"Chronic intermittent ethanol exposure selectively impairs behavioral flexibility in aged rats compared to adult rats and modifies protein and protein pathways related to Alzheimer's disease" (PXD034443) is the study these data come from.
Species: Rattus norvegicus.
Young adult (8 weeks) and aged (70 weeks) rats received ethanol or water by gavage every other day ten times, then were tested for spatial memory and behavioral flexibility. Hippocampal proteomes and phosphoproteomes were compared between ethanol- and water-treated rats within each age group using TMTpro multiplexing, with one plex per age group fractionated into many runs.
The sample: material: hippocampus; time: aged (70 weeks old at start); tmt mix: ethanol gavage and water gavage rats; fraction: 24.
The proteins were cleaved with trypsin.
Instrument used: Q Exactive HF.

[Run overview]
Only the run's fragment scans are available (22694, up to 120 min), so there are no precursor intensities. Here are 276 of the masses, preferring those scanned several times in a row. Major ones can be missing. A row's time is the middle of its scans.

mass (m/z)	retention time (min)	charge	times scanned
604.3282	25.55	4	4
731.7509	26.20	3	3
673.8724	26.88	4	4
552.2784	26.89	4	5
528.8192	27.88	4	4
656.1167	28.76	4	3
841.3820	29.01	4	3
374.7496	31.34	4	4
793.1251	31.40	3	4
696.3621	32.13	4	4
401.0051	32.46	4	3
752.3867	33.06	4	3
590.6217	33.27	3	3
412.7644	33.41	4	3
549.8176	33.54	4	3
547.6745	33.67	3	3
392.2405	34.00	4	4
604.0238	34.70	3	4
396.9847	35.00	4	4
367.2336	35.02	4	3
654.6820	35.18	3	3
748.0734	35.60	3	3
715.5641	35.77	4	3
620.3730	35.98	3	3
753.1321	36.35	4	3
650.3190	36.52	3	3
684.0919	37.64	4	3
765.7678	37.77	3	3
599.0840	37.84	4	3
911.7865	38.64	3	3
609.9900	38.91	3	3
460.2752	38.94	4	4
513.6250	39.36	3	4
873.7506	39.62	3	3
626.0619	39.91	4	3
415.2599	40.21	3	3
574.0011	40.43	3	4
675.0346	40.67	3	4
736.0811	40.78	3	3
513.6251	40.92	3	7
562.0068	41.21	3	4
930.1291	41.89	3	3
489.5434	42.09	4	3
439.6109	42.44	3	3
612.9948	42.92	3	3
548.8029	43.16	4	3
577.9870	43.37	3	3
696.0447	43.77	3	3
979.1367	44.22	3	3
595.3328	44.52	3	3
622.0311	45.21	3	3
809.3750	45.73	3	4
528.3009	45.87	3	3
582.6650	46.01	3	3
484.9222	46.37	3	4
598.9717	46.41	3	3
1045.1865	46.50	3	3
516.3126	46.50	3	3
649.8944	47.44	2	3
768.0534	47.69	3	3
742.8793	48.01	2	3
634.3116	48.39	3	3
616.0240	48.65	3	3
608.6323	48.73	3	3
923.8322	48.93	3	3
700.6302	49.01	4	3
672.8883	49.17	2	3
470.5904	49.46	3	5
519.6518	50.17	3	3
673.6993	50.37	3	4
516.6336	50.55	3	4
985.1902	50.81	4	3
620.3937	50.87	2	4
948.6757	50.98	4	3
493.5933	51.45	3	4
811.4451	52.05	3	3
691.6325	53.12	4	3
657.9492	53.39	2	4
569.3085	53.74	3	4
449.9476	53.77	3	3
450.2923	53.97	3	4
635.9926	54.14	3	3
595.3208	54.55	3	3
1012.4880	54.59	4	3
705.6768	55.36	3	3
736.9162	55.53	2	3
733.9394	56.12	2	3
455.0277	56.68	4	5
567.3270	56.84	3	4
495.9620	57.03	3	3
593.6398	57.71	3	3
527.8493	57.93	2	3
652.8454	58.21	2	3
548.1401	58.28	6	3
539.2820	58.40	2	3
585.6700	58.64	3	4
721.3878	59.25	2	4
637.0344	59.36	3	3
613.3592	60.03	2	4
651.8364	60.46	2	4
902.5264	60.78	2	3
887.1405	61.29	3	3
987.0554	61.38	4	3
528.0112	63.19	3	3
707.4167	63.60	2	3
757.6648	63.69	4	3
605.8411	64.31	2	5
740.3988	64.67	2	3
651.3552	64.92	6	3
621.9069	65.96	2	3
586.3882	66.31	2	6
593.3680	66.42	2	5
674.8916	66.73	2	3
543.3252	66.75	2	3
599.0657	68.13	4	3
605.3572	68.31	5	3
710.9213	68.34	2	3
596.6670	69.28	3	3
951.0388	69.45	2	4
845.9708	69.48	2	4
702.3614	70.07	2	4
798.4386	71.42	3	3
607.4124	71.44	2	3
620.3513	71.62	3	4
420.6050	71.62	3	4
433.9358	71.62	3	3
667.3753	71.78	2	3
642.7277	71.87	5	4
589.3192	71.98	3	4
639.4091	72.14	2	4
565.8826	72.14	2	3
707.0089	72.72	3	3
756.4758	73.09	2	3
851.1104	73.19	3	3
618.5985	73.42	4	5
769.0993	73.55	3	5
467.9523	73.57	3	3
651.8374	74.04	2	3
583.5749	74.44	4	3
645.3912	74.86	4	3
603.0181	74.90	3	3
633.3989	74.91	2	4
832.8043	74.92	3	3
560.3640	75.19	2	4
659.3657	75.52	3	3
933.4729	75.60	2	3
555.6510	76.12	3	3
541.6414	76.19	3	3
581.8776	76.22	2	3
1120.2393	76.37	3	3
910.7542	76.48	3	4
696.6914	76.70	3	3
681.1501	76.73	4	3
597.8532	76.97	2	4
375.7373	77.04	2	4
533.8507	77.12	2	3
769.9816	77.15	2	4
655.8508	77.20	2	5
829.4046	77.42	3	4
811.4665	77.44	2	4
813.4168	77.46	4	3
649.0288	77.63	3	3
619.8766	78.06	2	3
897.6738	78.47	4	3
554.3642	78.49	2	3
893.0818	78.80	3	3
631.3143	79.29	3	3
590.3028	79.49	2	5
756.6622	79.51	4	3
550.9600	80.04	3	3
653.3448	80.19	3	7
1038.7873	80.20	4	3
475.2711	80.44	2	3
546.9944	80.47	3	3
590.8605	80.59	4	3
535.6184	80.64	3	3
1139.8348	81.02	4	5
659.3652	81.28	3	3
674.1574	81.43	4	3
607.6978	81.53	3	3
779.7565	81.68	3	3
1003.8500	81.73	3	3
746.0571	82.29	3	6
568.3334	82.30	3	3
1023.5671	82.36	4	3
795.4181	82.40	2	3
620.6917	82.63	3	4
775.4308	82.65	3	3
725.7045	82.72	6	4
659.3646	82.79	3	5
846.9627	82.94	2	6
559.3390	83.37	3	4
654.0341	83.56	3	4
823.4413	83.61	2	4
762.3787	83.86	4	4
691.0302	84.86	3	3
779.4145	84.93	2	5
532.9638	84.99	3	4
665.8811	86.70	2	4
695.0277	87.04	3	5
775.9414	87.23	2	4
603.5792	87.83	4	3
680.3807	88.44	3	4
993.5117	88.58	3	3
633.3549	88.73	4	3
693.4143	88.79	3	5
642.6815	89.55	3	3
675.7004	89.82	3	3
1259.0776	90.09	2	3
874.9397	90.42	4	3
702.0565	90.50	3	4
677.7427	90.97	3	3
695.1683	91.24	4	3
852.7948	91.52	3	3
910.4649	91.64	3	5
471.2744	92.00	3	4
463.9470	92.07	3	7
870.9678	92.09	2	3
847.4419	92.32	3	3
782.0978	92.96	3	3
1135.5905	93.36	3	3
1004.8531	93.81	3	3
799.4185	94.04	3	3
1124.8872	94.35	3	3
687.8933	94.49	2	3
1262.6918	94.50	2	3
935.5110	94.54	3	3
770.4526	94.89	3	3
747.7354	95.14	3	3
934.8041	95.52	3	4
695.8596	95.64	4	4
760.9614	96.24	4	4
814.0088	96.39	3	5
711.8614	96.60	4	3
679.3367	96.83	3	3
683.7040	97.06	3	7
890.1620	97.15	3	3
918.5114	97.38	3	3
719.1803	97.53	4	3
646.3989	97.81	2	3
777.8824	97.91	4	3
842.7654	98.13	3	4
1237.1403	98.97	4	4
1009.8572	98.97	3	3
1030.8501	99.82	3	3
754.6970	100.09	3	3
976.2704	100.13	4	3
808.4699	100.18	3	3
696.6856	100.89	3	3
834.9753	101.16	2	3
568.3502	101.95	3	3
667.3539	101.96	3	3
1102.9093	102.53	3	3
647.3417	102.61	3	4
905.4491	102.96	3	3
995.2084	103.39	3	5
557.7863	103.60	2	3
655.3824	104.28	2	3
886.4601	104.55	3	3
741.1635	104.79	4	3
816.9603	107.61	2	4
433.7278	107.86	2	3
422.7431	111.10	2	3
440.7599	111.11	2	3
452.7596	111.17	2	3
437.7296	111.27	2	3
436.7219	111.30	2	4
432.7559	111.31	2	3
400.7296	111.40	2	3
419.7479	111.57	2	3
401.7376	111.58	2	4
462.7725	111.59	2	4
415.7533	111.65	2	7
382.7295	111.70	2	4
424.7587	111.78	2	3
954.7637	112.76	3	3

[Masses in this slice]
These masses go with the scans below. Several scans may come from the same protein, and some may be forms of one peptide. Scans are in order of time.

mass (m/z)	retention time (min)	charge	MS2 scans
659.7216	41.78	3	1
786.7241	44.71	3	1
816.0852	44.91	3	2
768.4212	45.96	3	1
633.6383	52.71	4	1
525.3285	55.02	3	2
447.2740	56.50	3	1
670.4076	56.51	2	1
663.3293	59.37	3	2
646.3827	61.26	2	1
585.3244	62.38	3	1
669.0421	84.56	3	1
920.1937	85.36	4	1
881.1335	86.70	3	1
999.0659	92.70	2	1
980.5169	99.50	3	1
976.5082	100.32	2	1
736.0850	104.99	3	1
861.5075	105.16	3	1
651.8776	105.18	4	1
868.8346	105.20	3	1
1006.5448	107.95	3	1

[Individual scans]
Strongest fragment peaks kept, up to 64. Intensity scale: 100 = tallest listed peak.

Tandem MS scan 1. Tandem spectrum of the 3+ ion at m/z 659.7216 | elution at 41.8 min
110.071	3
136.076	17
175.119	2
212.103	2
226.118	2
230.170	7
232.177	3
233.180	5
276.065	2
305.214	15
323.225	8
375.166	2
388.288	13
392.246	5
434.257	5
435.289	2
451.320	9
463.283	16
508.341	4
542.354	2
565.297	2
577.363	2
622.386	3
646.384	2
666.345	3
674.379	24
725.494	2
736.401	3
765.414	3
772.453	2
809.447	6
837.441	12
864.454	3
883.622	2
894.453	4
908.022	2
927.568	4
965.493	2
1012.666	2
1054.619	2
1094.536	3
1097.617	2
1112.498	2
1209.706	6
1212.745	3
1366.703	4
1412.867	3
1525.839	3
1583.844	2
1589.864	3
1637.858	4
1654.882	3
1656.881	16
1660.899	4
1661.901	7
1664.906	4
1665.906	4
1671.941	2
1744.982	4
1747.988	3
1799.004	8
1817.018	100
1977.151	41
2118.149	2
Suggested sequence: (+304.21)-EMTVEAEK(+304.21)K(+304.21), high, 90%
From: Ankyrin repeat and IBR domain-containing protein 1 (Ankib1, D4A731)
Peak assignments: 451.320 is y1 +K(+304.21); 883.622 is y2 +K(+304.21); 1012.666 is y3 +E; 542.354 is y4^2 +A; 1212.745 is y5 +E; 1412.867 is y7 +TV; 772.453 is y8^2 +M; 434.257 is b1 +(+304.21)-E; 565.297 is b2 +M; 666.345 is b3 +T; 765.414 is b4 +V; 894.453 is b5 +E; 965.493 is b6 +A; 1094.536 is b7 +E; 1977.151 is precursor; 305.214 is tag ion

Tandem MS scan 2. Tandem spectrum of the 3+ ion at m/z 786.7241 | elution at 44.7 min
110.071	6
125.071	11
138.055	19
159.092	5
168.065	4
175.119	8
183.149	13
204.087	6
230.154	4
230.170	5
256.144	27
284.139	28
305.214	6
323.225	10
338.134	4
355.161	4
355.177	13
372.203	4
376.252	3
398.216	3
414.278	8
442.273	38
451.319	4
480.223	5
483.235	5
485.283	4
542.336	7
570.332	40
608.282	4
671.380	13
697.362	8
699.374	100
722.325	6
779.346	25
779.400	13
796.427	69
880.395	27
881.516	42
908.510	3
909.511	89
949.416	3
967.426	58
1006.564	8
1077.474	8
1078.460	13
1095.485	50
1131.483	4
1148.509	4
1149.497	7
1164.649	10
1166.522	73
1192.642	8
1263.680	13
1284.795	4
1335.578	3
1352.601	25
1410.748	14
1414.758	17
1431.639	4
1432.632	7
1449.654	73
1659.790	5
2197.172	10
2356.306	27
Suggested sequence: (+304.21)-HQEPLPWAQSTGNQMSSR, very high, 99%
From: Gephyrin (Gphn, Q03555)
Peak assignments: 175.119 is y1 +R; 480.223 is y4 +MSS; 608.282 is y5 +Q; 722.325 is y6 +N; 779.346 is y7 +G; 880.395 is y8 +T; 967.426 is y9 +S; 1095.485 is y10 +Q; 1166.522 is y11 +A; 1352.601 is y12 +W; 1449.654 is y13 +P; 1659.790 is y15 +PL; 442.273 is b1 +(+304.21)-H; 570.332 is b2 +Q; 699.374 is b3 +E; 796.427 is b4 +P; 909.511 is b5 +L; 1006.564 is b6 +P; 1192.642 is b7 +W; 1263.680 is b8 +A; 949.416 is y9-18; 1077.474 is y10-18; 1078.460 is y10-17; 1148.509 is y11-18; 1149.497 is y11-17; 1335.578 is y12-17; 1431.639 is y13-18; 1432.632 is y13-17; 779.400 is b4-17; 414.278 is a1; 542.336 is a2; 671.380 is a3; 881.516 is a5; 1164.649 is a7; 256.144 is int PW-28; 284.139 is int PW; 355.161 is int QEP; 355.177 is int PWA; 483.235 is int PWAQ; 110.071 is immonium H; 159.092 is immonium W; 305.214 is tag ion

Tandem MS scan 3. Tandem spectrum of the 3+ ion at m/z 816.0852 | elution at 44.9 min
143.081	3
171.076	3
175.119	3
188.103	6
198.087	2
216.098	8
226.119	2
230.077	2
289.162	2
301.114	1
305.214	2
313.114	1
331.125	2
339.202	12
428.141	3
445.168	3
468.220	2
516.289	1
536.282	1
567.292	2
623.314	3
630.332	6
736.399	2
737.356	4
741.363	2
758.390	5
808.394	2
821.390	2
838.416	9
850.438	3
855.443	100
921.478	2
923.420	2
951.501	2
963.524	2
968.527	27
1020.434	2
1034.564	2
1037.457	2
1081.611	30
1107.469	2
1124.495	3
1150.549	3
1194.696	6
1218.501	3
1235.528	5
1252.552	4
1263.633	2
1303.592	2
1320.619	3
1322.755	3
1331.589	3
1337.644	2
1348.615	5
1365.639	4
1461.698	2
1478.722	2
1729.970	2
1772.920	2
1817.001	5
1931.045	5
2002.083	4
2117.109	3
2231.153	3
Suggested sequence: (+304.21)-NTNDANSCQIIIPQNQVNR, high, 95%
From: Rab GDP dissociation inhibitor alpha (Gdi1, P50398) (or a close relative)
Peak assignments: 175.119 is y1 +R; 289.162 is y2 +N; 516.289 is y4 +QV; 630.332 is y5 +N; 758.390 is y6 +Q; 855.443 is y7 +P; 968.527 is y8 +I; 1081.611 is y9 +I; 1194.696 is y10 +I; 1322.755 is y11 +Q; 1124.495 is b8; 1252.552 is b9 +Q; 1365.639 is b10 +I; 1478.722 is b11 +I; 741.363 is y6-17; 838.416 is y7-17; 951.501 is y8-17; 1107.469 is b8-17; 1235.528 is b9-17; 1348.615 is b10-17; 1461.698 is b11-17; 1337.644 is a10; 188.103 is int TN-28; 198.087 is int TN-18; 216.098 is int TN; 226.119 is int PQ; 230.077 is int ND; 301.114 is int NDA; 313.114 is int TND-18; 331.125 is int TND; 339.202 is int IPQ; 468.220 is int PQNQ; 567.292 is int PQNQV; 305.214 is tag ion

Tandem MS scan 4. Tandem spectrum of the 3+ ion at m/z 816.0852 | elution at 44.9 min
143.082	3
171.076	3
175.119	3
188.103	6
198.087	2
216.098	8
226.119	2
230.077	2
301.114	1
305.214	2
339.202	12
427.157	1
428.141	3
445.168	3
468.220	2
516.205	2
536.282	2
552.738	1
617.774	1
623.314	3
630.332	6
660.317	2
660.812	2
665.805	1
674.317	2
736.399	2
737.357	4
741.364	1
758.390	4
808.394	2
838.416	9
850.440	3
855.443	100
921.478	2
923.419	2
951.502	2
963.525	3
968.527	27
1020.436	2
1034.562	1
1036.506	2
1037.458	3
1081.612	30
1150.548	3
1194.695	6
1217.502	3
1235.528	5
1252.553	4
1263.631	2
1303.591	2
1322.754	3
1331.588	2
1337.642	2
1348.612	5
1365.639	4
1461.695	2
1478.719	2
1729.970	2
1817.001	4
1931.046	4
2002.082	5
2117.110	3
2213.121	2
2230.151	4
The same precursor as scan 3 and at about the same time. The peaks in common include that scan's y1, y5, y6, y7, y8, y9, y10 and y11.
Suggested sequence: (+304.21)-NTNDANSCQIIIPQNQVNR, high, 85%
From: Rab GDP dissociation inhibitor alpha (Gdi1, P50398) (or a close relative)
Peak assignments: 175.119 is y1 +R; 630.332 is y5; 758.390 is y6 +Q; 855.443 is y7 +P; 968.527 is y8 +I; 1081.612 is y9 +I; 1194.695 is y10 +I; 1322.754 is y11 +Q; 1252.553 is b9; 1365.639 is b10 +I; 1478.719 is b11 +I; 741.364 is y6-17; 838.416 is y7-17; 951.502 is y8-17; 1235.528 is b9-17; 1348.612 is b10-17; 1461.695 is b11-17; 1337.642 is a10; 188.103 is int TN-28; 198.087 is int TN-18; 216.098 is int TN; 226.119 is int PQ; 230.077 is int ND; 301.114 is int NDA; 339.202 is int IPQ; 468.220 is int PQNQ; 305.214 is tag ion

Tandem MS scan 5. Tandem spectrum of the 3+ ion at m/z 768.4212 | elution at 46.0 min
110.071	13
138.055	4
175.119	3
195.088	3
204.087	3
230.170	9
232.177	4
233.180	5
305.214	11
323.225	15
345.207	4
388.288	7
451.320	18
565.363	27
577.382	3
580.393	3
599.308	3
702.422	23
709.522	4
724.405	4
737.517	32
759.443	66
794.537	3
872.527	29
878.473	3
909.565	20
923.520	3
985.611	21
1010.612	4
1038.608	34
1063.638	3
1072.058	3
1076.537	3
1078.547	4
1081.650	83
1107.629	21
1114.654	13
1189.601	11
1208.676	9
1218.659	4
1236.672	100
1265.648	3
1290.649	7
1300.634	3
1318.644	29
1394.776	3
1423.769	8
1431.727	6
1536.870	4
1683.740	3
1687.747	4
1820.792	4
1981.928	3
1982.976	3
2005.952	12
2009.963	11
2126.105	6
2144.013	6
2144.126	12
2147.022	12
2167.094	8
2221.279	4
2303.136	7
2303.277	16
Suggested sequence: (+304.21)-K(+304.21)GDEC(+47.98)ELLGHNK(+304.21), high, 90%
From: Elongation factor Tu, mitochondrial (Tufm, P85834)
Peak assignments: 451.320 is y1 +K(+304.21); 565.363 is y2 +N; 702.422 is y3 +H; 759.443 is y4 +G; 872.527 is y5 +L; 985.611 is y6 +L; 1114.654 is y7 +E; 1265.648 is y8 +C(+47.98); 737.517 is b1 +(+304.21)-K(+304.21); 794.537 is b2 +G; 909.565 is b3 +D; 1038.608 is b4 +E; 1189.601 is b5 +C(+47.98); 1318.644 is b6 +E; 1431.727 is b7 +L; 1300.634 is b6-18; 709.522 is a1; 1010.612 is a4; 1290.649 is a6; 195.088 is int GH; 110.071 is immonium H; 305.214 is tag ion

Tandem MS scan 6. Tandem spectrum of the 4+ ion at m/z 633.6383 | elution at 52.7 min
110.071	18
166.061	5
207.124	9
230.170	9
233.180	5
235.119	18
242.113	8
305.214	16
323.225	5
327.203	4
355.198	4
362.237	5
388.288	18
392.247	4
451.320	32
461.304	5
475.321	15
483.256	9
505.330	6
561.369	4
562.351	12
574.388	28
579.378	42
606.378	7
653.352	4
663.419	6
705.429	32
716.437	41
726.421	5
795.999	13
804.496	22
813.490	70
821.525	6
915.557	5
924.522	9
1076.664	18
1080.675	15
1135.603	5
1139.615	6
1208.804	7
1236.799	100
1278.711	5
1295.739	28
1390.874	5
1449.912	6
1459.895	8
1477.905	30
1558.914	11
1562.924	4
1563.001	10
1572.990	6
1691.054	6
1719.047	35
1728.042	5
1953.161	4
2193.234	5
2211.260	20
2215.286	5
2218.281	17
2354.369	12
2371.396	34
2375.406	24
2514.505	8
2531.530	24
Suggested sequence: (+304.21)-GLVMVK(+304.21)PGSIQPHQK(+304.21), very high, 99%
From: Elongation factor Tu, mitochondrial (Tufm, P85834)
Peak assignments: 451.320 is y1 +K(+304.21); 579.378 is y2 +Q; 716.437 is y3 +H; 813.490 is y4 +P; 1295.739 is y9; 1728.042 is y10 +K(+304.21); 362.237 is b1 +(+304.21)-G; 475.321 is b2 +L; 574.388 is b3 +V; 705.429 is b4 +M; 804.496 is b5 +V; 1236.799 is b6 +K(+304.21); 1390.874 is b8 +PG; 1477.905 is b9 +S; 795.999 is b10^2 +I; 1719.047 is b11 +Q; 1953.161 is b13 +PH; 561.369 is y2-18; 562.351 is y2-17; 924.522 is y5-17; 1278.711 is y9-17; 1459.895 is b9-18; 1572.990 is b10-18; 1208.804 is a6; 1449.912 is a9; 1691.054 is a11; 2531.530 is precursor; 207.124 is int PH-28; 235.119 is int PH; 242.113 is int PGS; 355.198 is int PGSI; 483.256 is int PGSIQ; 663.419 is int MVK(+304.21); 110.071 is immonium H; 305.214 is tag ion

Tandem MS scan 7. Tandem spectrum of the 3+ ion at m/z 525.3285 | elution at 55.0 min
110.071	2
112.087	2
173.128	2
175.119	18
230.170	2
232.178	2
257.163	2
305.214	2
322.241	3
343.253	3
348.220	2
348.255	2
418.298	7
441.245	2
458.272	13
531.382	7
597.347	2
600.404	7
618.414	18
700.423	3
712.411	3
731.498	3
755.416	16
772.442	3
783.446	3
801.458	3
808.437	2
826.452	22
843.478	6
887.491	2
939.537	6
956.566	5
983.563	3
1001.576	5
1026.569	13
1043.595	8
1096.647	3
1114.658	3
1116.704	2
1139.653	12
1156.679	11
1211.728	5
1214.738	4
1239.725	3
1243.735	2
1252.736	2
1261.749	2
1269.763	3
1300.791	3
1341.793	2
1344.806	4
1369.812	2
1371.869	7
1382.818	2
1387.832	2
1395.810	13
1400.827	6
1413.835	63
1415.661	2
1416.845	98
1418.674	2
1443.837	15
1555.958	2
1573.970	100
Suggested sequence: (+304.21)-LLSIAGTRPSVR, very high, 99%
From: Elongator complex protein 4 (Elp4, F1M086)
Peak assignments: 175.119 is y1 +R; 458.272 is y4 +PSV; 772.442 is y7 +GTR; 843.478 is y8 +A; 956.566 is y9 +I; 1043.595 is y10 +S; 1156.679 is y11 +L; 418.298 is b1 +(+304.21)-L; 531.382 is b2 +L; 618.414 is b3 +S; 731.498 is b4 +I; 1116.704 is b8; 1300.791 is b10 +PS; 257.163 is y2-17; 441.245 is y4-17; 597.347 is y5-17; 755.416 is y7-17; 826.452 is y8-17; 939.537 is y9-17; 1026.569 is y10-17; 1139.653 is y11-17; 600.404 is b3-18; 1573.970 is precursor; 112.087 is immonium R-17; 305.214 is tag ion

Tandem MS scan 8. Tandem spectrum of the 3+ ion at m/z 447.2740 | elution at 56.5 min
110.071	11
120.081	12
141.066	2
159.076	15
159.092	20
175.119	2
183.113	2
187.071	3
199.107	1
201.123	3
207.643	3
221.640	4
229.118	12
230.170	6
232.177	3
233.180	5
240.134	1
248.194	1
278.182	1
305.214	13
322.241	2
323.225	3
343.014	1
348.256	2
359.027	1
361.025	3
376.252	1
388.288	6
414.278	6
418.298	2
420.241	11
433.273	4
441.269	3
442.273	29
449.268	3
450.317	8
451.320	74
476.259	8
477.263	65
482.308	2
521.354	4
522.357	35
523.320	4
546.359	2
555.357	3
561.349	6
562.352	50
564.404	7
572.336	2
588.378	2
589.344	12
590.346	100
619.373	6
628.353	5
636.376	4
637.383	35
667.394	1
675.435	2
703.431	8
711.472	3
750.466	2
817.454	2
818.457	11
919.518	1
Suggested sequence: (+304.21)-DGLLDAK(+304.21), very high, 99%
From: Choline/ethanolamine kinase (Chkb, O54783)
Peak assignments: 451.320 is y1 +K(+304.21); 522.357 is y2 +A; 637.383 is y3 +D; 750.466 is y4 +L; 420.241 is b1 +(+304.21)-D; 477.263 is b2 +G; 590.346 is b3 +L; 703.431 is b4 +L; 818.457 is b5 +D; 619.373 is y3-18; 572.336 is b3-18; 449.268 is a2; 562.352 is a3; 675.435 is a4; 441.269 is precursor-18^3; 159.076 is int DA-28; 187.071 is int DA; 201.123 is int LD-28; 229.118 is int LD; 305.214 is tag ion

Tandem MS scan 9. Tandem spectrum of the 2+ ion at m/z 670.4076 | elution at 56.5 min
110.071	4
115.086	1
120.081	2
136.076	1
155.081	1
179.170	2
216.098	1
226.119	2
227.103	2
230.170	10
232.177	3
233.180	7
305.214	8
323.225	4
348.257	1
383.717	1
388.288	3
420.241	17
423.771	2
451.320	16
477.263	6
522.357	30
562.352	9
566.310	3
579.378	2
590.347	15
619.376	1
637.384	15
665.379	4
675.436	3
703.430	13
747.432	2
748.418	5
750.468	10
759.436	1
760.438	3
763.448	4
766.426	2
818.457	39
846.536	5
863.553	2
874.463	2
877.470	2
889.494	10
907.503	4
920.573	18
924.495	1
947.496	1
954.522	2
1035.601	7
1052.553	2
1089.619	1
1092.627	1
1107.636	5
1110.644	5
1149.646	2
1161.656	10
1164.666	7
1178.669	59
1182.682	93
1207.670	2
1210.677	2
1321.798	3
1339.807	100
The same neutral mass as scan 8, at another charge and at about the same time. Recurring here: scan 8's b2, b3, b4, b5, y1, y2, y3 and y4.
Suggested sequence: (+304.21)-DGLLDAK(+304.21), very high, 99%
From: Choline/ethanolamine kinase (Chkb, O54783)
Peak assignments: 451.320 is y1 +K(+304.21); 522.357 is y2 +A; 637.384 is y3 +D; 750.468 is y4 +L; 863.553 is y5 +L; 920.573 is y6 +G; 420.241 is b1 +(+304.21)-D; 477.263 is b2 +G; 590.347 is b3 +L; 703.430 is b4 +L; 818.457 is b5 +D; 889.494 is b6 +A; 619.376 is y3-18; 423.771 is y5-17^2; 562.352 is a3; 675.436 is a4; 1339.807 is precursor; 305.214 is tag ion

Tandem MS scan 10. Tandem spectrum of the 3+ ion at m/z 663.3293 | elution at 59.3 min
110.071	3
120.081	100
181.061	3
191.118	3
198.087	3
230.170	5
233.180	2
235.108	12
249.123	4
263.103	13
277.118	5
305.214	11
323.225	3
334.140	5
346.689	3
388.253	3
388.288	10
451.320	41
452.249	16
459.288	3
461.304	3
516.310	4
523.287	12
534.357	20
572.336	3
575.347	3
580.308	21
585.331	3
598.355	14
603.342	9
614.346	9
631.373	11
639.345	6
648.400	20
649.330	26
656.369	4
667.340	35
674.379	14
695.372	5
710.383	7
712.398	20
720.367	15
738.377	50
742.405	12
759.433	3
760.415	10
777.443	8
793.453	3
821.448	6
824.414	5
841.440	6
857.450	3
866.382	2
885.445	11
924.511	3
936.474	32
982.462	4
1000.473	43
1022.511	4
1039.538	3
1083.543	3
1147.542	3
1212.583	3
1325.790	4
Suggested sequence: (+304.21)-M(+15.99)AGSAFDFENM(+15.99)K(+304.21), very high, 99%
From: Rab GDP dissociation inhibitor alpha (Gdi1, P50398)
Peak assignments: 451.320 is y1 +K(+304.21); 598.355 is y2 +M(+15.99); 712.398 is y3 +N; 841.440 is y4 +E; 452.249 is b1 +(+304.21)-M(+15.99); 523.287 is b2 +A; 580.308 is b3 +G; 667.340 is b4 +S; 738.377 is b5 +A; 885.445 is b6 +F; 1000.473 is b7 +D; 1147.542 is b8 +F; 534.357 is y2-64; 648.400 is y3-64; 695.372 is y3-17; 777.443 is y4-64; 824.414 is y4-17; 924.511 is y5-64; 1039.538 is y6-64; 459.288 is b2-64; 516.310 is b3-64; 603.342 is b4-64; 649.330 is b4-18; 674.379 is b5-64; 720.367 is b5-18; 821.448 is b6-64; 936.474 is b7-64; 982.462 is b7-18; 1083.543 is b8-64; 1212.583 is b9-64; 639.345 is a4; 710.383 is a5; 857.450 is a6; 235.108 is int FD-28; 249.123 is int FE-28; 263.103 is int FD; 277.118 is int FE; 334.140 is int AFD; 120.081 is immonium F; 305.214 is tag ion

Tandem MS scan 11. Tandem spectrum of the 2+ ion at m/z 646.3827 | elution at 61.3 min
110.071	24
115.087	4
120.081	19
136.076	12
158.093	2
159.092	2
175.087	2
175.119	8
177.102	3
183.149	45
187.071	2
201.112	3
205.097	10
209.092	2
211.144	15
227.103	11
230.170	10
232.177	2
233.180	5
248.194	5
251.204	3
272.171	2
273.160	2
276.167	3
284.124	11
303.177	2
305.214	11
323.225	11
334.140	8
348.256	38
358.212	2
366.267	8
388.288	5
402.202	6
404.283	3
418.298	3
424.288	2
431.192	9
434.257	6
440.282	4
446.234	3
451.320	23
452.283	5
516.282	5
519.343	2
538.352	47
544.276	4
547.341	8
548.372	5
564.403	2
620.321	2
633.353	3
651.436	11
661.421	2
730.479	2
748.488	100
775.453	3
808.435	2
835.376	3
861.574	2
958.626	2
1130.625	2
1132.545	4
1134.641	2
Suggested sequence: FGEPIPISK(+304.21), very high, 99%
From: Fumarylacetoacetase (Fah, P25093)
Peak assignments: 451.320 is y1 +K(+304.21); 538.352 is y2 +S; 651.436 is y3 +I; 748.488 is y4 +P; 861.574 is y5 +I; 958.626 is y6 +P; 205.097 is b2 +FG; 334.140 is b3 +E; 431.192 is b4 +P; 544.276 is b5 +I; 730.479 is y4-18; 177.102 is a2; 516.282 is a5; 183.149 is int PI-28; 187.071 is int GE; 209.092 is int EP-18; 211.144 is int PI; 227.103 is int EP; 284.124 is int GEP; 120.081 is immonium F; 305.214 is tag ion

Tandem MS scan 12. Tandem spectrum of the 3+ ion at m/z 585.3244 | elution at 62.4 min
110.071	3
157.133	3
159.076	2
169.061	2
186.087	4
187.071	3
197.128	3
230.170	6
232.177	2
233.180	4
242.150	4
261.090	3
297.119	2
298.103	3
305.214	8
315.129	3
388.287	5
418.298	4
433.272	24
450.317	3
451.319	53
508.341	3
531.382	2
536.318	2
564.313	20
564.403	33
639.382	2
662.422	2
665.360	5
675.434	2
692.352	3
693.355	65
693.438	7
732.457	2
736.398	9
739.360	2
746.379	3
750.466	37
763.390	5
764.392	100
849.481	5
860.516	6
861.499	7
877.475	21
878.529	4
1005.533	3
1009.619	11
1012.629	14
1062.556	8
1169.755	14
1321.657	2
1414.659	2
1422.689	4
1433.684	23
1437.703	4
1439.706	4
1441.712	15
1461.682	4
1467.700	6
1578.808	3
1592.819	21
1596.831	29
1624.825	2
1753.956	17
Suggested sequence: no peptide assigned

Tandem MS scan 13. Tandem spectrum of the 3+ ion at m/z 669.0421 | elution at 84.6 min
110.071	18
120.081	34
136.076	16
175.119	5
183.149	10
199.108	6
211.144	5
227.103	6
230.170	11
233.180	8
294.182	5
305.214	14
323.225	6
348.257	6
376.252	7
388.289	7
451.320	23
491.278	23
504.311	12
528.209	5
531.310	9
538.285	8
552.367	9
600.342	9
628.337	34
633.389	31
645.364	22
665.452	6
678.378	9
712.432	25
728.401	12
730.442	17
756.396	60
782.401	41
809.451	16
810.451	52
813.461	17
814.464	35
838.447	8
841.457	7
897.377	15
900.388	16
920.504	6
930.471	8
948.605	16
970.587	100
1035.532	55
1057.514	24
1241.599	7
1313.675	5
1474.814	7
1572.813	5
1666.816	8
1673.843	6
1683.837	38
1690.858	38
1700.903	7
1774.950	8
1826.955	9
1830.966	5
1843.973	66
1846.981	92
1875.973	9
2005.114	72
Suggested sequence: (+304.21)-PEFLEDPSVLTK(+304.21) and a sodium ion in place of a proton (+21.982 Da), position not fixed by the fragments, low, 40%
From: Lamina-associated polypeptide 2, isoform beta (Tmpo, Q62733), if the peptide is right
Peak assignments: 451.320 is y1 +K(+304.21); 552.367 is y2 +T; 665.452 is y3 +L; 948.605 is y6 +PSV; 1474.814 is y10; 531.310 is b2 +(+304.21)-PE; 678.378 is b3 +F; 920.504 is b5 +LE; 1057.514 is b6 +D(+21.98); 1241.599 is b8 +PS; 2005.114 is precursor; 120.081 is immonium F; 305.214 is tag ion

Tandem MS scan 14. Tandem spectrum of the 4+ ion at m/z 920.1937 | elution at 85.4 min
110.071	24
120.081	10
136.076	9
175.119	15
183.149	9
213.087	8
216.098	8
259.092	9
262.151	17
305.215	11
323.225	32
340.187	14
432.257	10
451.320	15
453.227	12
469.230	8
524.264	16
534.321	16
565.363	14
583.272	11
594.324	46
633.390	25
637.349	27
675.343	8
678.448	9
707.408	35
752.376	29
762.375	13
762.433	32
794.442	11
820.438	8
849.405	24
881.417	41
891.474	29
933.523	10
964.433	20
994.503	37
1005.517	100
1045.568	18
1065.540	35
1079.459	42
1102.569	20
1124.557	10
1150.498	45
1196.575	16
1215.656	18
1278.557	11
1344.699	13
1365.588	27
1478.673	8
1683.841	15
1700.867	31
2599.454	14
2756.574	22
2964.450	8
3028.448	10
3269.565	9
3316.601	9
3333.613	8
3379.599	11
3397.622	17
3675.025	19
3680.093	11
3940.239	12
Suggested sequence: (+304.21)-TQVEENPLEENILAGEELSQADDSSNEAVSR, very high, 99%
From: Ankyrin repeat and IBR domain-containing protein 1 (Ankib1, D4A731)
Peak assignments: 175.119 is y1 +R; 262.151 is y2 +S; 432.257 is y4 +AV; 675.343 is y6 +NE; 762.375 is y7 +S; 849.405 is y8 +S; 964.433 is y9 +D; 1079.459 is y10 +D; 1150.498 is y11 +A; 1278.557 is y12 +Q; 1365.588 is y13 +S; 1478.673 is y14 +L; 534.321 is b2 +(+304.21)-TQ; 633.390 is b3 +V; 762.433 is b4 +E; 891.474 is b5 +E; 1005.517 is b6 +N; 1102.569 is b7 +P; 1215.656 is b8 +L; 1344.699 is b9 +E; 1700.867 is b12 +ENI; 1683.841 is b12-17; 216.098 is int SQ; 259.092 is int EE; 340.187 is int PLE; 469.230 is int PLEE; 583.272 is int PLEEN; 305.215 is tag ion

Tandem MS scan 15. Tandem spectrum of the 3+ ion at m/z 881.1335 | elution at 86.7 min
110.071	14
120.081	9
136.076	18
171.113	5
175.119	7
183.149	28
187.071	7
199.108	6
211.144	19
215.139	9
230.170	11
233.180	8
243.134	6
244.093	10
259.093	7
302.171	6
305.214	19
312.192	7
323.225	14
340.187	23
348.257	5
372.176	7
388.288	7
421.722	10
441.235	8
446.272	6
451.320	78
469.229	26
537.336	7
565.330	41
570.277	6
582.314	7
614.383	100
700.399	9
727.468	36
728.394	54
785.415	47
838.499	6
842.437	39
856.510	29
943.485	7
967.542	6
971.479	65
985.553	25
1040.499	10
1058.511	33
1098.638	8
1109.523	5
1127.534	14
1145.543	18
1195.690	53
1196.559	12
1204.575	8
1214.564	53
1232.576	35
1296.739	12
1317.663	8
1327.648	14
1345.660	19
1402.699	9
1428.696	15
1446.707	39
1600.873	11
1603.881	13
Suggested sequence: (+304.21)-PYYGGESSSITPLEELYK(+304.21), very high, 99%
From: Rab GDP dissociation inhibitor alpha (Gdi1, P50398)
Peak assignments: 451.320 is y1 +K(+304.21); 614.383 is y2 +Y; 727.468 is y3 +L; 856.510 is y4 +E; 985.553 is y5 +E; 1098.638 is y6 +L; 1195.690 is y7 +P; 1296.739 is y8 +T; 565.330 is b2 +(+304.21)-PY; 728.394 is b3 +Y; 785.415 is b4 +G; 842.437 is b5 +G; 971.479 is b6 +E; 1058.511 is b7 +S; 1145.543 is b8 +S; 1232.576 is b9 +S; 1345.660 is b10 +I; 1446.707 is b11 +T; 838.499 is y4-18; 967.542 is y5-18; 1040.499 is b7-18; 1127.534 is b8-18; 1214.564 is b9-18; 1327.648 is b10-18; 1428.696 is b11-18; 537.336 is a2; 700.399 is a3; 943.485 is a6; 1204.575 is a9; 1317.663 is a10; 171.113 is int TP-28; 183.149 is int PL-28; 187.071 is int GE; 199.108 is int TP; 211.144 is int PL; 215.139 is int IT; 243.134 is int LE; 244.093 is int GGE; 259.093 is int EE; 302.171 is int SIT; 312.192 is int ITP; 340.187 is int PLE; 372.176 is int LEE; 441.235 is int TPLE; 469.229 is int PLEE; 582.314 is int PLEEL; 136.076 is immonium Y; 305.214 is tag ion

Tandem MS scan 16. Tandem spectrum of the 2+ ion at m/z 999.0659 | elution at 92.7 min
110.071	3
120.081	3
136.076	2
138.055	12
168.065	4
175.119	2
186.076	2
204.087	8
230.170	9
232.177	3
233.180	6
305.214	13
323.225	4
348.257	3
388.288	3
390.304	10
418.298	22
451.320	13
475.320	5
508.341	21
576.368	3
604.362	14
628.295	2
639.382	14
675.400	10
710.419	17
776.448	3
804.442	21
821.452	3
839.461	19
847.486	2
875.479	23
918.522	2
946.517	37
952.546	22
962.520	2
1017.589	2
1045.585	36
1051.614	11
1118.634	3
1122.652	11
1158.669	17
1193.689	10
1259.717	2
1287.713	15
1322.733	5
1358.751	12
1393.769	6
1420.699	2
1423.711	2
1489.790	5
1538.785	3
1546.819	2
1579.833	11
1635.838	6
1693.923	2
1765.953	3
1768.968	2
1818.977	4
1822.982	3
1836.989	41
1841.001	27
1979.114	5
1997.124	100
Suggested sequence: (+304.21)-IGEAEAAVIEAMGK(+304.21), very high, 99%
From: Flotillin-2 (Flot2, Q9Z2S9)
Peak assignments: 451.320 is y1 +K(+304.21); 508.341 is y2 +G; 639.382 is y3 +M; 710.419 is y4 +A; 839.461 is y5 +E; 952.546 is y6 +I; 1051.614 is y7 +V; 1122.652 is y8 +A; 1193.689 is y9 +A; 1322.733 is y10 +E; 1393.769 is y11 +A; 1579.833 is y13 +GE; 418.298 is b1 +(+304.21)-I; 475.320 is b2 +G; 604.362 is b3 +E; 675.400 is b4 +A; 804.442 is b5 +E; 875.479 is b6 +A; 946.517 is b7 +A; 1045.585 is b8 +V; 1158.669 is b9 +I; 1287.713 is b10 +E; 1358.751 is b11 +A; 1489.790 is b12 +M; 1546.819 is b13 +G; 821.452 is y5-18; 390.304 is a1; 576.368 is a3; 776.448 is a5; 847.486 is a6; 918.522 is a7; 1017.589 is a8; 1259.717 is a10; 1997.124 is precursor; 305.214 is tag ion

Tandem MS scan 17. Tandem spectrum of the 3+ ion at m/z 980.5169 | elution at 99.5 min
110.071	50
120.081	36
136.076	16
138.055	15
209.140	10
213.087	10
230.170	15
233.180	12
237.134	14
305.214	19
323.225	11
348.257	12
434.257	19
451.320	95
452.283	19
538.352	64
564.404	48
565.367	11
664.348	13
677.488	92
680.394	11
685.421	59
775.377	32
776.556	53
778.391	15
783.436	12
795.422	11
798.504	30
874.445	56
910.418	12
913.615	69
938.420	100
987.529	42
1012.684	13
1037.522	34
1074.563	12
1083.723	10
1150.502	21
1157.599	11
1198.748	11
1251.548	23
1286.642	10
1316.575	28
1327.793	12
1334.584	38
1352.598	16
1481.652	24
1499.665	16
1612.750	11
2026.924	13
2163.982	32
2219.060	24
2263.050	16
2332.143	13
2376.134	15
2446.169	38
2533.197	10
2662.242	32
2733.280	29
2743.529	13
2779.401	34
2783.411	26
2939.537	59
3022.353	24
Suggested sequence: (+304.21)-ETEGGC(+57.02)PDTTFIEDAVHVLLK(+304.21), very high, 99%
From: Ankyrin repeat and IBR domain-containing protein 1 (Ankib1, D4A731)
Peak assignments: 451.320 is y1 +K(+304.21); 564.404 is y2 +L; 677.488 is y3 +L; 776.556 is y4 +V; 913.615 is y5 +H; 1012.684 is y6 +V; 1083.723 is y7 +A; 1198.748 is y8 +D; 1327.793 is y9 +E; 434.257 is b1 +(+304.21)-E; 664.348 is b3 +TE; 778.391 is b5 +GG; 938.420 is b6 +C(+57.02); 1150.502 is b8 +PD; 1251.548 is b9 +T; 1352.598 is b10 +T; 1499.665 is b11 +F; 1612.750 is b12 +I; 2026.924 is b16; 2163.982 is b17 +H; 2263.050 is b18 +V; 2376.134 is b19 +L; 1334.584 is b10-18; 1481.652 is b11-18; 2939.537 is precursor; 209.140 is int VH-28; 213.087 is int PD; 237.134 is int VH; 110.071 is immonium H; 120.081 is immonium F; 305.214 is tag ion

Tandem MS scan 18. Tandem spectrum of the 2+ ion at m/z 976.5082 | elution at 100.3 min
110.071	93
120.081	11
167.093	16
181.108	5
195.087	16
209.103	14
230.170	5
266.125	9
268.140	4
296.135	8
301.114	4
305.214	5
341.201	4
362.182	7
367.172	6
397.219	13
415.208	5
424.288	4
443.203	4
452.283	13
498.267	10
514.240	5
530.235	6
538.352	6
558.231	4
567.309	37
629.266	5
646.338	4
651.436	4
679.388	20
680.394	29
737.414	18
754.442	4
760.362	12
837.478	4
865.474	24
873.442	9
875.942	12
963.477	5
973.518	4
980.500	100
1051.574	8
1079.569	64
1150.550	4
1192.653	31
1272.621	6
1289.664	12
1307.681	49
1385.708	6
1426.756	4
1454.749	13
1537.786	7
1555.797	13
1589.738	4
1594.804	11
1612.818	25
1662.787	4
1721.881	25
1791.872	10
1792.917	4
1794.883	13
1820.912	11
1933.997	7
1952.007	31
Suggested sequence: (+304.21)-FDLGQDVIDFTGHAL, very high, 99%
From: Rab GDP dissociation inhibitor alpha (Gdi1, P50398)
Peak assignments: 397.219 is y4; 498.267 is y5 +T; 760.362 is y7 +DF; 873.442 is y8 +I; 1272.621 is y12; 1385.708 is y13 +L; 452.283 is b1 +(+304.21)-F; 567.309 is b2 +D; 680.394 is b3 +L; 737.414 is b4 +G; 865.474 is b5 +Q; 980.500 is b6 +D; 1079.569 is b7 +V; 1192.653 is b8 +I; 1307.681 is b9 +D; 1454.749 is b10 +F; 1555.797 is b11 +T; 1612.818 is b12 +G; 1820.912 is b14 +HA; 963.477 is b6-17; 1289.664 is b9-18; 1537.786 is b11-18; 1594.804 is b12-18; 424.288 is a1; 837.478 is a5; 1051.574 is a7; 1426.756 is a10; 1792.917 is a14; 1952.007 is precursor; 167.093 is int GH-28; 181.108 is int HA-28; 195.087 is int GH; 209.103 is int HA; 266.125 is int GHA; 296.135 is int TGH; 301.114 is int GQD; 367.172 is int TGHA; 443.203 is int FTGH; 110.071 is immonium H; 120.081 is immonium F; 305.214 is tag ion

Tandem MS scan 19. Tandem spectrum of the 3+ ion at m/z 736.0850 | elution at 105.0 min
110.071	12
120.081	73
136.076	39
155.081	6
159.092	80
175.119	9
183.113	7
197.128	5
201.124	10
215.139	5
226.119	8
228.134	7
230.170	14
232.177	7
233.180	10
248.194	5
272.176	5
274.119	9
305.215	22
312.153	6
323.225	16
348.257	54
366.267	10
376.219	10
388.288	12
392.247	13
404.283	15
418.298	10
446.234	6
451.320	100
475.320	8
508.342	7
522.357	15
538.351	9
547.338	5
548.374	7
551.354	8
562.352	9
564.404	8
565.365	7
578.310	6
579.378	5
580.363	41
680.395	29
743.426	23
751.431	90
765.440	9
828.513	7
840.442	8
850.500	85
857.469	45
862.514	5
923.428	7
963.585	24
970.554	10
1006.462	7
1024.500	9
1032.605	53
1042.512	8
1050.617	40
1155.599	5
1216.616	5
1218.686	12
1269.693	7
Suggested sequence: (+304.21)-VFEAVISWINYEK(+304.21), very high, 99%
From: Kelch-like protein 3 (Klhl3, F1LZ52)
Peak assignments: 451.320 is y1 +K(+304.21); 580.363 is y2 +E; 743.426 is y3 +Y; 857.469 is y4 +N; 970.554 is y5 +I; 404.283 is b1 +(+304.21)-V; 551.354 is b2 +F; 680.395 is b3 +E; 751.431 is b4 +A; 850.500 is b5 +V; 963.585 is b6 +I; 1050.617 is b7 +S; 562.352 is y2-18; 840.442 is y4-17; 1032.605 is b7-18; 1218.686 is b8-18; 183.113 is int IS-18; 201.124 is int IS; 228.134 is int IN; 274.119 is int SW; 120.081 is immonium F; 136.076 is immonium Y; 159.092 is immonium W; 305.215 is tag ion

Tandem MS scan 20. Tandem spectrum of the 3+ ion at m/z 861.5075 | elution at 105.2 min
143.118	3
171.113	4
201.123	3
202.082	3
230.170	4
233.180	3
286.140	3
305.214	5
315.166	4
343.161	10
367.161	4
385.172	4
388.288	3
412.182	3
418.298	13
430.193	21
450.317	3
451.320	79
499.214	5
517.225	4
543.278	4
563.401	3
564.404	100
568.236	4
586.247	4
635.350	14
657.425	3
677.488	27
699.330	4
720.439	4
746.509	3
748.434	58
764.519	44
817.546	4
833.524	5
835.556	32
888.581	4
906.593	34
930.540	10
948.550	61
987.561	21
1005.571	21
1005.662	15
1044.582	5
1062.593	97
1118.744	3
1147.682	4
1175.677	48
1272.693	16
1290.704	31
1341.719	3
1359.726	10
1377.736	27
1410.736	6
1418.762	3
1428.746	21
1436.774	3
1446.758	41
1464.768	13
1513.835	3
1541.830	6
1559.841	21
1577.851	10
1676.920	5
Suggested sequence: (+304.21)-IGC(+57.02)LLSGGLDSSLVAASLLK(+304.21), very high, 99%
From: Asparagine synthetase [glutamine-hydrolyzing] (Asns, P49088)
Peak assignments: 451.320 is y1 +K(+304.21); 564.404 is y2 +L; 677.488 is y3 +L; 764.519 is y4 +S; 835.556 is y5 +A; 906.593 is y6 +A; 1005.662 is y7 +V; 1118.744 is y8 +L; 418.298 is b1 +(+304.21)-I; 635.350 is b3 +GC(+57.02); 748.434 is b4 +L; 948.550 is b6 +LS; 1005.571 is b7 +G; 1062.593 is b8 +G; 1175.677 is b9 +L; 1290.704 is b10 +D; 1377.736 is b11 +S; 1464.768 is b12 +S; 1577.851 is b13 +L; 1676.920 is b14 +V; 746.509 is y4-18; 817.546 is y5-18; 888.581 is y6-18; 930.540 is b6-18; 987.561 is b7-18; 1044.582 is b8-18; 1272.693 is b10-18; 1359.726 is b11-18; 1446.758 is b12-18; 1559.841 is b13-18; 720.439 is a4; 1147.682 is a9; 1436.774 is a12; 143.118 is int GL-28; 171.113 is int GL; 201.123 is int LS; 202.082 is int SGG; 286.140 is int GLD; 315.166 is int LSGG; 343.161 is int GGLD; 305.214 is tag ion

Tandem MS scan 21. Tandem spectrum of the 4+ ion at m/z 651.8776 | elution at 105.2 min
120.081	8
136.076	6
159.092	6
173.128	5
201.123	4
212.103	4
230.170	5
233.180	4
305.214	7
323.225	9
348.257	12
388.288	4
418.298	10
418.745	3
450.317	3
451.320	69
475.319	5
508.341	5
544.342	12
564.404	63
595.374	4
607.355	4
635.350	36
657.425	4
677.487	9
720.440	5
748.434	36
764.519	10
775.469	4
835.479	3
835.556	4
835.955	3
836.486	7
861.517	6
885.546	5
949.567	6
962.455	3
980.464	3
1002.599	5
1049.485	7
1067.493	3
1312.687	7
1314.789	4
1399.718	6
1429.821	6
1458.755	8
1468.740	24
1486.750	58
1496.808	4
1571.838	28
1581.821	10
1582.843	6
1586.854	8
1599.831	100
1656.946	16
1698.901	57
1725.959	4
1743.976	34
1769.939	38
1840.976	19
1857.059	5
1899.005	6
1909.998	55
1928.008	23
Compared with scan 20, the neutral mass is about 21.98 Da heavier. The peaks in common include that scan's b1, b3, b4, y1, y2, y3, y4 and y5. Shifted by that mass: that scan's b10 to 1312.687, b11 to 1399.718, b12 to 1486.750, b13 to 1599.831, b14 to 1698.901.
Suggested sequence: (+304.21)-IGC(+57.02)LLSGGLDSSLVAASLLK(+304.21), carrying a sodium ion in place of a proton (+21.982 Da) at an undetermined site, high, 90%
From: Asparagine synthetase [glutamine-hydrolyzing] (Asns, P49088)
Peak assignments: 451.320 is y1 +K(+304.21); 564.404 is y2 +L; 677.487 is y3 +L; 764.519 is y4 +S; 835.556 is y5 +A; 1429.821 is y11; 1656.946 is y14 +GGL; 1743.976 is y15 +S; 1857.059 is y16 +L; 418.298 is b1 +(+304.21)-I; 475.319 is b2 +G; 635.350 is b3 +C(+57.02); 748.434 is b4 +L; 861.517 is b5 +L; 1312.687 is b10; 1399.718 is b11 +S; 1486.750 is b12 +S; 1599.831 is b13 +L; 1698.901 is b14 +V; 1769.939 is b15 +A; 1840.976 is b16 +A; 1928.008 is b17 +S; 1725.959 is y15-18; 1468.740 is b12-18; 1581.821 is b13-18; 1909.998 is b17-18; 607.355 is a3; 720.440 is a4; 1458.755 is a12; 1571.838 is a13; 173.128 is int LS-28; 201.123 is int LS; 305.214 is tag ion

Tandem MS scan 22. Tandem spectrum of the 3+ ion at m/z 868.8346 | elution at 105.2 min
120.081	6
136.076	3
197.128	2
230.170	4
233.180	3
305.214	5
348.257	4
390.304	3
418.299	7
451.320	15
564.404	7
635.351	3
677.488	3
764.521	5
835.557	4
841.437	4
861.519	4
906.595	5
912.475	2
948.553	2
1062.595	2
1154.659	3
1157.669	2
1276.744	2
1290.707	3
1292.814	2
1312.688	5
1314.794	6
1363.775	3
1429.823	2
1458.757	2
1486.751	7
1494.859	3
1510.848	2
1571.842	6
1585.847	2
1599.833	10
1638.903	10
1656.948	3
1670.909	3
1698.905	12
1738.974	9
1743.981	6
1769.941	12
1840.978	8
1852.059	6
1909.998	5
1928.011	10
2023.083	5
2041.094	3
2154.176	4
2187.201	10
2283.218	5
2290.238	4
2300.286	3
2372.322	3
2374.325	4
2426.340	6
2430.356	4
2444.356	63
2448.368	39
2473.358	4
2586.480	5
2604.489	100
The same neutral mass as scan 21, at another charge and at about the same time. The peaks in common include that scan's y1, y2, y3, y4, y5, y11, y14 and y15.
Suggested sequence: (+304.21)-IGC(+57.02)LLSGGLDSSLVAASLLK(+304.21) and a sodium ion in place of a proton (+21.982 Da), position not fixed by the fragments, high, 90%
From: Asparagine synthetase [glutamine-hydrolyzing] (Asns, P49088)
Peak assignments: 451.320 is y1 +K(+304.21); 564.404 is y2 +L; 677.488 is y3 +L; 764.521 is y4 +S; 835.557 is y5 +A; 906.595 is y6 +A; 1292.814 is y10; 1429.823 is y11 +D(+21.98); 1656.948 is y14 +GGL; 1743.981 is y15 +S; 2187.201 is y19; 418.299 is b1 +(+304.21)-I; 635.351 is b3 +GC(+57.02); 861.519 is b5 +LL; 948.553 is b6 +S; 1062.595 is b8 +GG; 1312.688 is b10 +LD(+21.98); 1486.751 is b12 +SS; 1599.833 is b13 +L; 1698.905 is b14 +V; 1769.941 is b15 +A; 1840.978 is b16 +A; 1928.011 is b17 +S; 2041.094 is b18 +L; 2154.176 is b19 +L; 1157.669 is b9-18; 1909.998 is b17-18; 2023.083 is b18-18; 390.304 is a1; 1458.757 is a12; 1571.842 is a13; 1670.909 is a14; 2604.489 is precursor; 305.214 is tag ion

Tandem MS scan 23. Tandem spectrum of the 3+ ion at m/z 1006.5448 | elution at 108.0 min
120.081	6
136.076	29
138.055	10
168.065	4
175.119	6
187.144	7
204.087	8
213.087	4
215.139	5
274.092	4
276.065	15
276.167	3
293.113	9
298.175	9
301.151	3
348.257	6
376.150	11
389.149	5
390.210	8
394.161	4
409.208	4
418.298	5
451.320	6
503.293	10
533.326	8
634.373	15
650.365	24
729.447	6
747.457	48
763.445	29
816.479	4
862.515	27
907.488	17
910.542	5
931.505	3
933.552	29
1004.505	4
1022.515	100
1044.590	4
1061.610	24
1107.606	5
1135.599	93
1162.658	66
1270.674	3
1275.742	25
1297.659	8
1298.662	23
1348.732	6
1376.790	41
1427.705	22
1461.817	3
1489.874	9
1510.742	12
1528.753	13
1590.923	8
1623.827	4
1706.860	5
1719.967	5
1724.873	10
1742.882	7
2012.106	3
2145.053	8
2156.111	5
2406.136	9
Suggested sequence: (+304.21)-LDTLC(+57.02)DLYETLTITQAVIFLNTR, low, 60%; else (+304.21)-LDTLC(+57.02)DLYETLTITQAVIFINTR, very low, 35%
The I/L forms fit the peaks equally well.
From: Eukaryotic initiation factor 4A-II (Eif4a2, Q5RKI1)
Peak assignments for the first candidate: 175.119 is y1 +R; 276.167 is y2 +T; 390.210 is y3 +N; 503.293 is y4 +L; 650.365 is y5 +F; 763.445 is y6 +I; 862.515 is y7 +V; 933.552 is y8 +A; 1061.610 is y9 +Q; 1162.658 is y10 +T; 1275.742 is y11 +I; 1376.790 is y12 +T; 1489.874 is y13 +L; 1590.923 is y14 +T; 1719.967 is y15 +E; 418.298 is b1 +(+304.21)-L; 533.326 is b2 +D; 634.373 is b3 +T; 747.457 is b4 +L; 907.488 is b5 +C(+57.02); 1022.515 is b6 +D; 1135.599 is b7 +L; 1298.662 is b8 +Y; 1427.705 is b9 +E; 1528.753 is b10 +T; 1742.882 is b12 +LT; 2156.111 is b16; 1044.590 is y9-17; 729.447 is b4-18; 1004.505 is b6-18; 1510.742 is b10-18; 1623.827 is b11-18; 1724.873 is b12-18; 1107.606 is a7; 1270.674 is a8; 187.144 is int TL-28; 215.139 is int TL; 276.065 is int C(+57.02)D; 293.113 is int YE; 301.151 is int TQA; 376.150 is int YET-18; 389.149 is int LC(+57.02)D; 394.161 is int YET; 120.081 is immonium F; 136.076 is immonium Y

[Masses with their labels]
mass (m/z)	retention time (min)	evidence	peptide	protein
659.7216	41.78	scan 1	(+304.21)-EMTVEAEK(+304.21)K(+304.21)	Ankib1
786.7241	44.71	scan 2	(+304.21)-HQEPLPWAQSTGNQMSSR	Gphn
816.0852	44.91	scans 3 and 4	(+304.21)-NTNDANSCQIIIPQNQVNR	Gdi1 (or a close relative)
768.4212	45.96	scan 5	(+304.21)-K(+304.21)GDEC(+47.98)ELLGHNK(+304.21)	Tufm
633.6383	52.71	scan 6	(+304.21)-GLVMVK(+304.21)PGSIQPHQK(+304.21)	Tufm
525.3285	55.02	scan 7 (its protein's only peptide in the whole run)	(+304.21)-LLSIAGTRPSVR	Elp4 (rests on one peptide)
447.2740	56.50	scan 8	(+304.21)-DGLLDAK(+304.21)	Chkb
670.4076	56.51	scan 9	(+304.21)-DGLLDAK(+304.21)	Chkb
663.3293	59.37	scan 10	(+304.21)-M(+15.99)AGSAFDFENM(+15.99)K(+304.21)	Gdi1
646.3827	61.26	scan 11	FGEPIPISK(+304.21)	Fah
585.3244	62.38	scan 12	unknown	-
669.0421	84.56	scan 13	(+304.21)-PEFLEDPSVLTK(+304.21) plus a sodium ion in place of a proton (+21.982 Da), site not determined (only a guess)	Tmpo, if the peptide is right
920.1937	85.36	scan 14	(+304.21)-TQVEENPLEENILAGEELSQADDSSNEAVSR	Ankib1
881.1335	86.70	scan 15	(+304.21)-PYYGGESSSITPLEELYK(+304.21)	Gdi1
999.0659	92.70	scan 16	(+304.21)-IGEAEAAVIEAMGK(+304.21)	Flot2
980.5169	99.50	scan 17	(+304.21)-ETEGGC(+57.02)PDTTFIEDAVHVLLK(+304.21)	Ankib1
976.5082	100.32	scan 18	(+304.21)-FDLGQDVIDFTGHAL	Gdi1
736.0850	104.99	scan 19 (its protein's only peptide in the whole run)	(+304.21)-VFEAVISWINYEK(+304.21)	Klhl3 (rests on one peptide)
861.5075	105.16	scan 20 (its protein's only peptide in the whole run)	(+304.21)-IGC(+57.02)LLSGGLDSSLVAASLLK(+304.21)	Asns (rests on one peptide)
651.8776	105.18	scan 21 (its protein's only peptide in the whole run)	(+304.21)-IGC(+57.02)LLSGGLDSSLVAASLLK(+304.21) with a sodium ion in place of a proton (+21.982 Da); the site is not settled	Asns (rests on one peptide)
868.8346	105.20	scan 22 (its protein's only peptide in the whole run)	(+304.21)-IGC(+57.02)LLSGGLDSSLVAASLLK(+304.21) with a sodium ion in place of a proton (+21.982 Da) (unlocalised)	Asns (rests on one peptide)
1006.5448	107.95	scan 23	(+304.21)-LDTLC(+57.02)DLYETLTITQAVIFLNTR (I or L uncertain)	Eif4a2

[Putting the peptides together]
- Scans 1, 14 and 17: 3 peptides of Ankyrin repeat and IBR domain-containing protein 1 (Ankib1, D4A731). These scans cover residues 581-589, 636-656 and 1037-1067 of its 1091 residues.
- Scans 3, 4, 10, 15 and 18: 4 peptides of Rab GDP dissociation inhibitor alpha (Gdi1, P50398). These scans cover residues 37-54, 175-189, 310-328 and 424-435 of its 447 residues. 1 of the peptides could also come from a close relative.
- Scans 5 and 6: 2 peptides of Elongation factor Tu, mitochondrial (Tufm, P85834). These scans cover residues 286-297 and 337-351 of its 452 residues.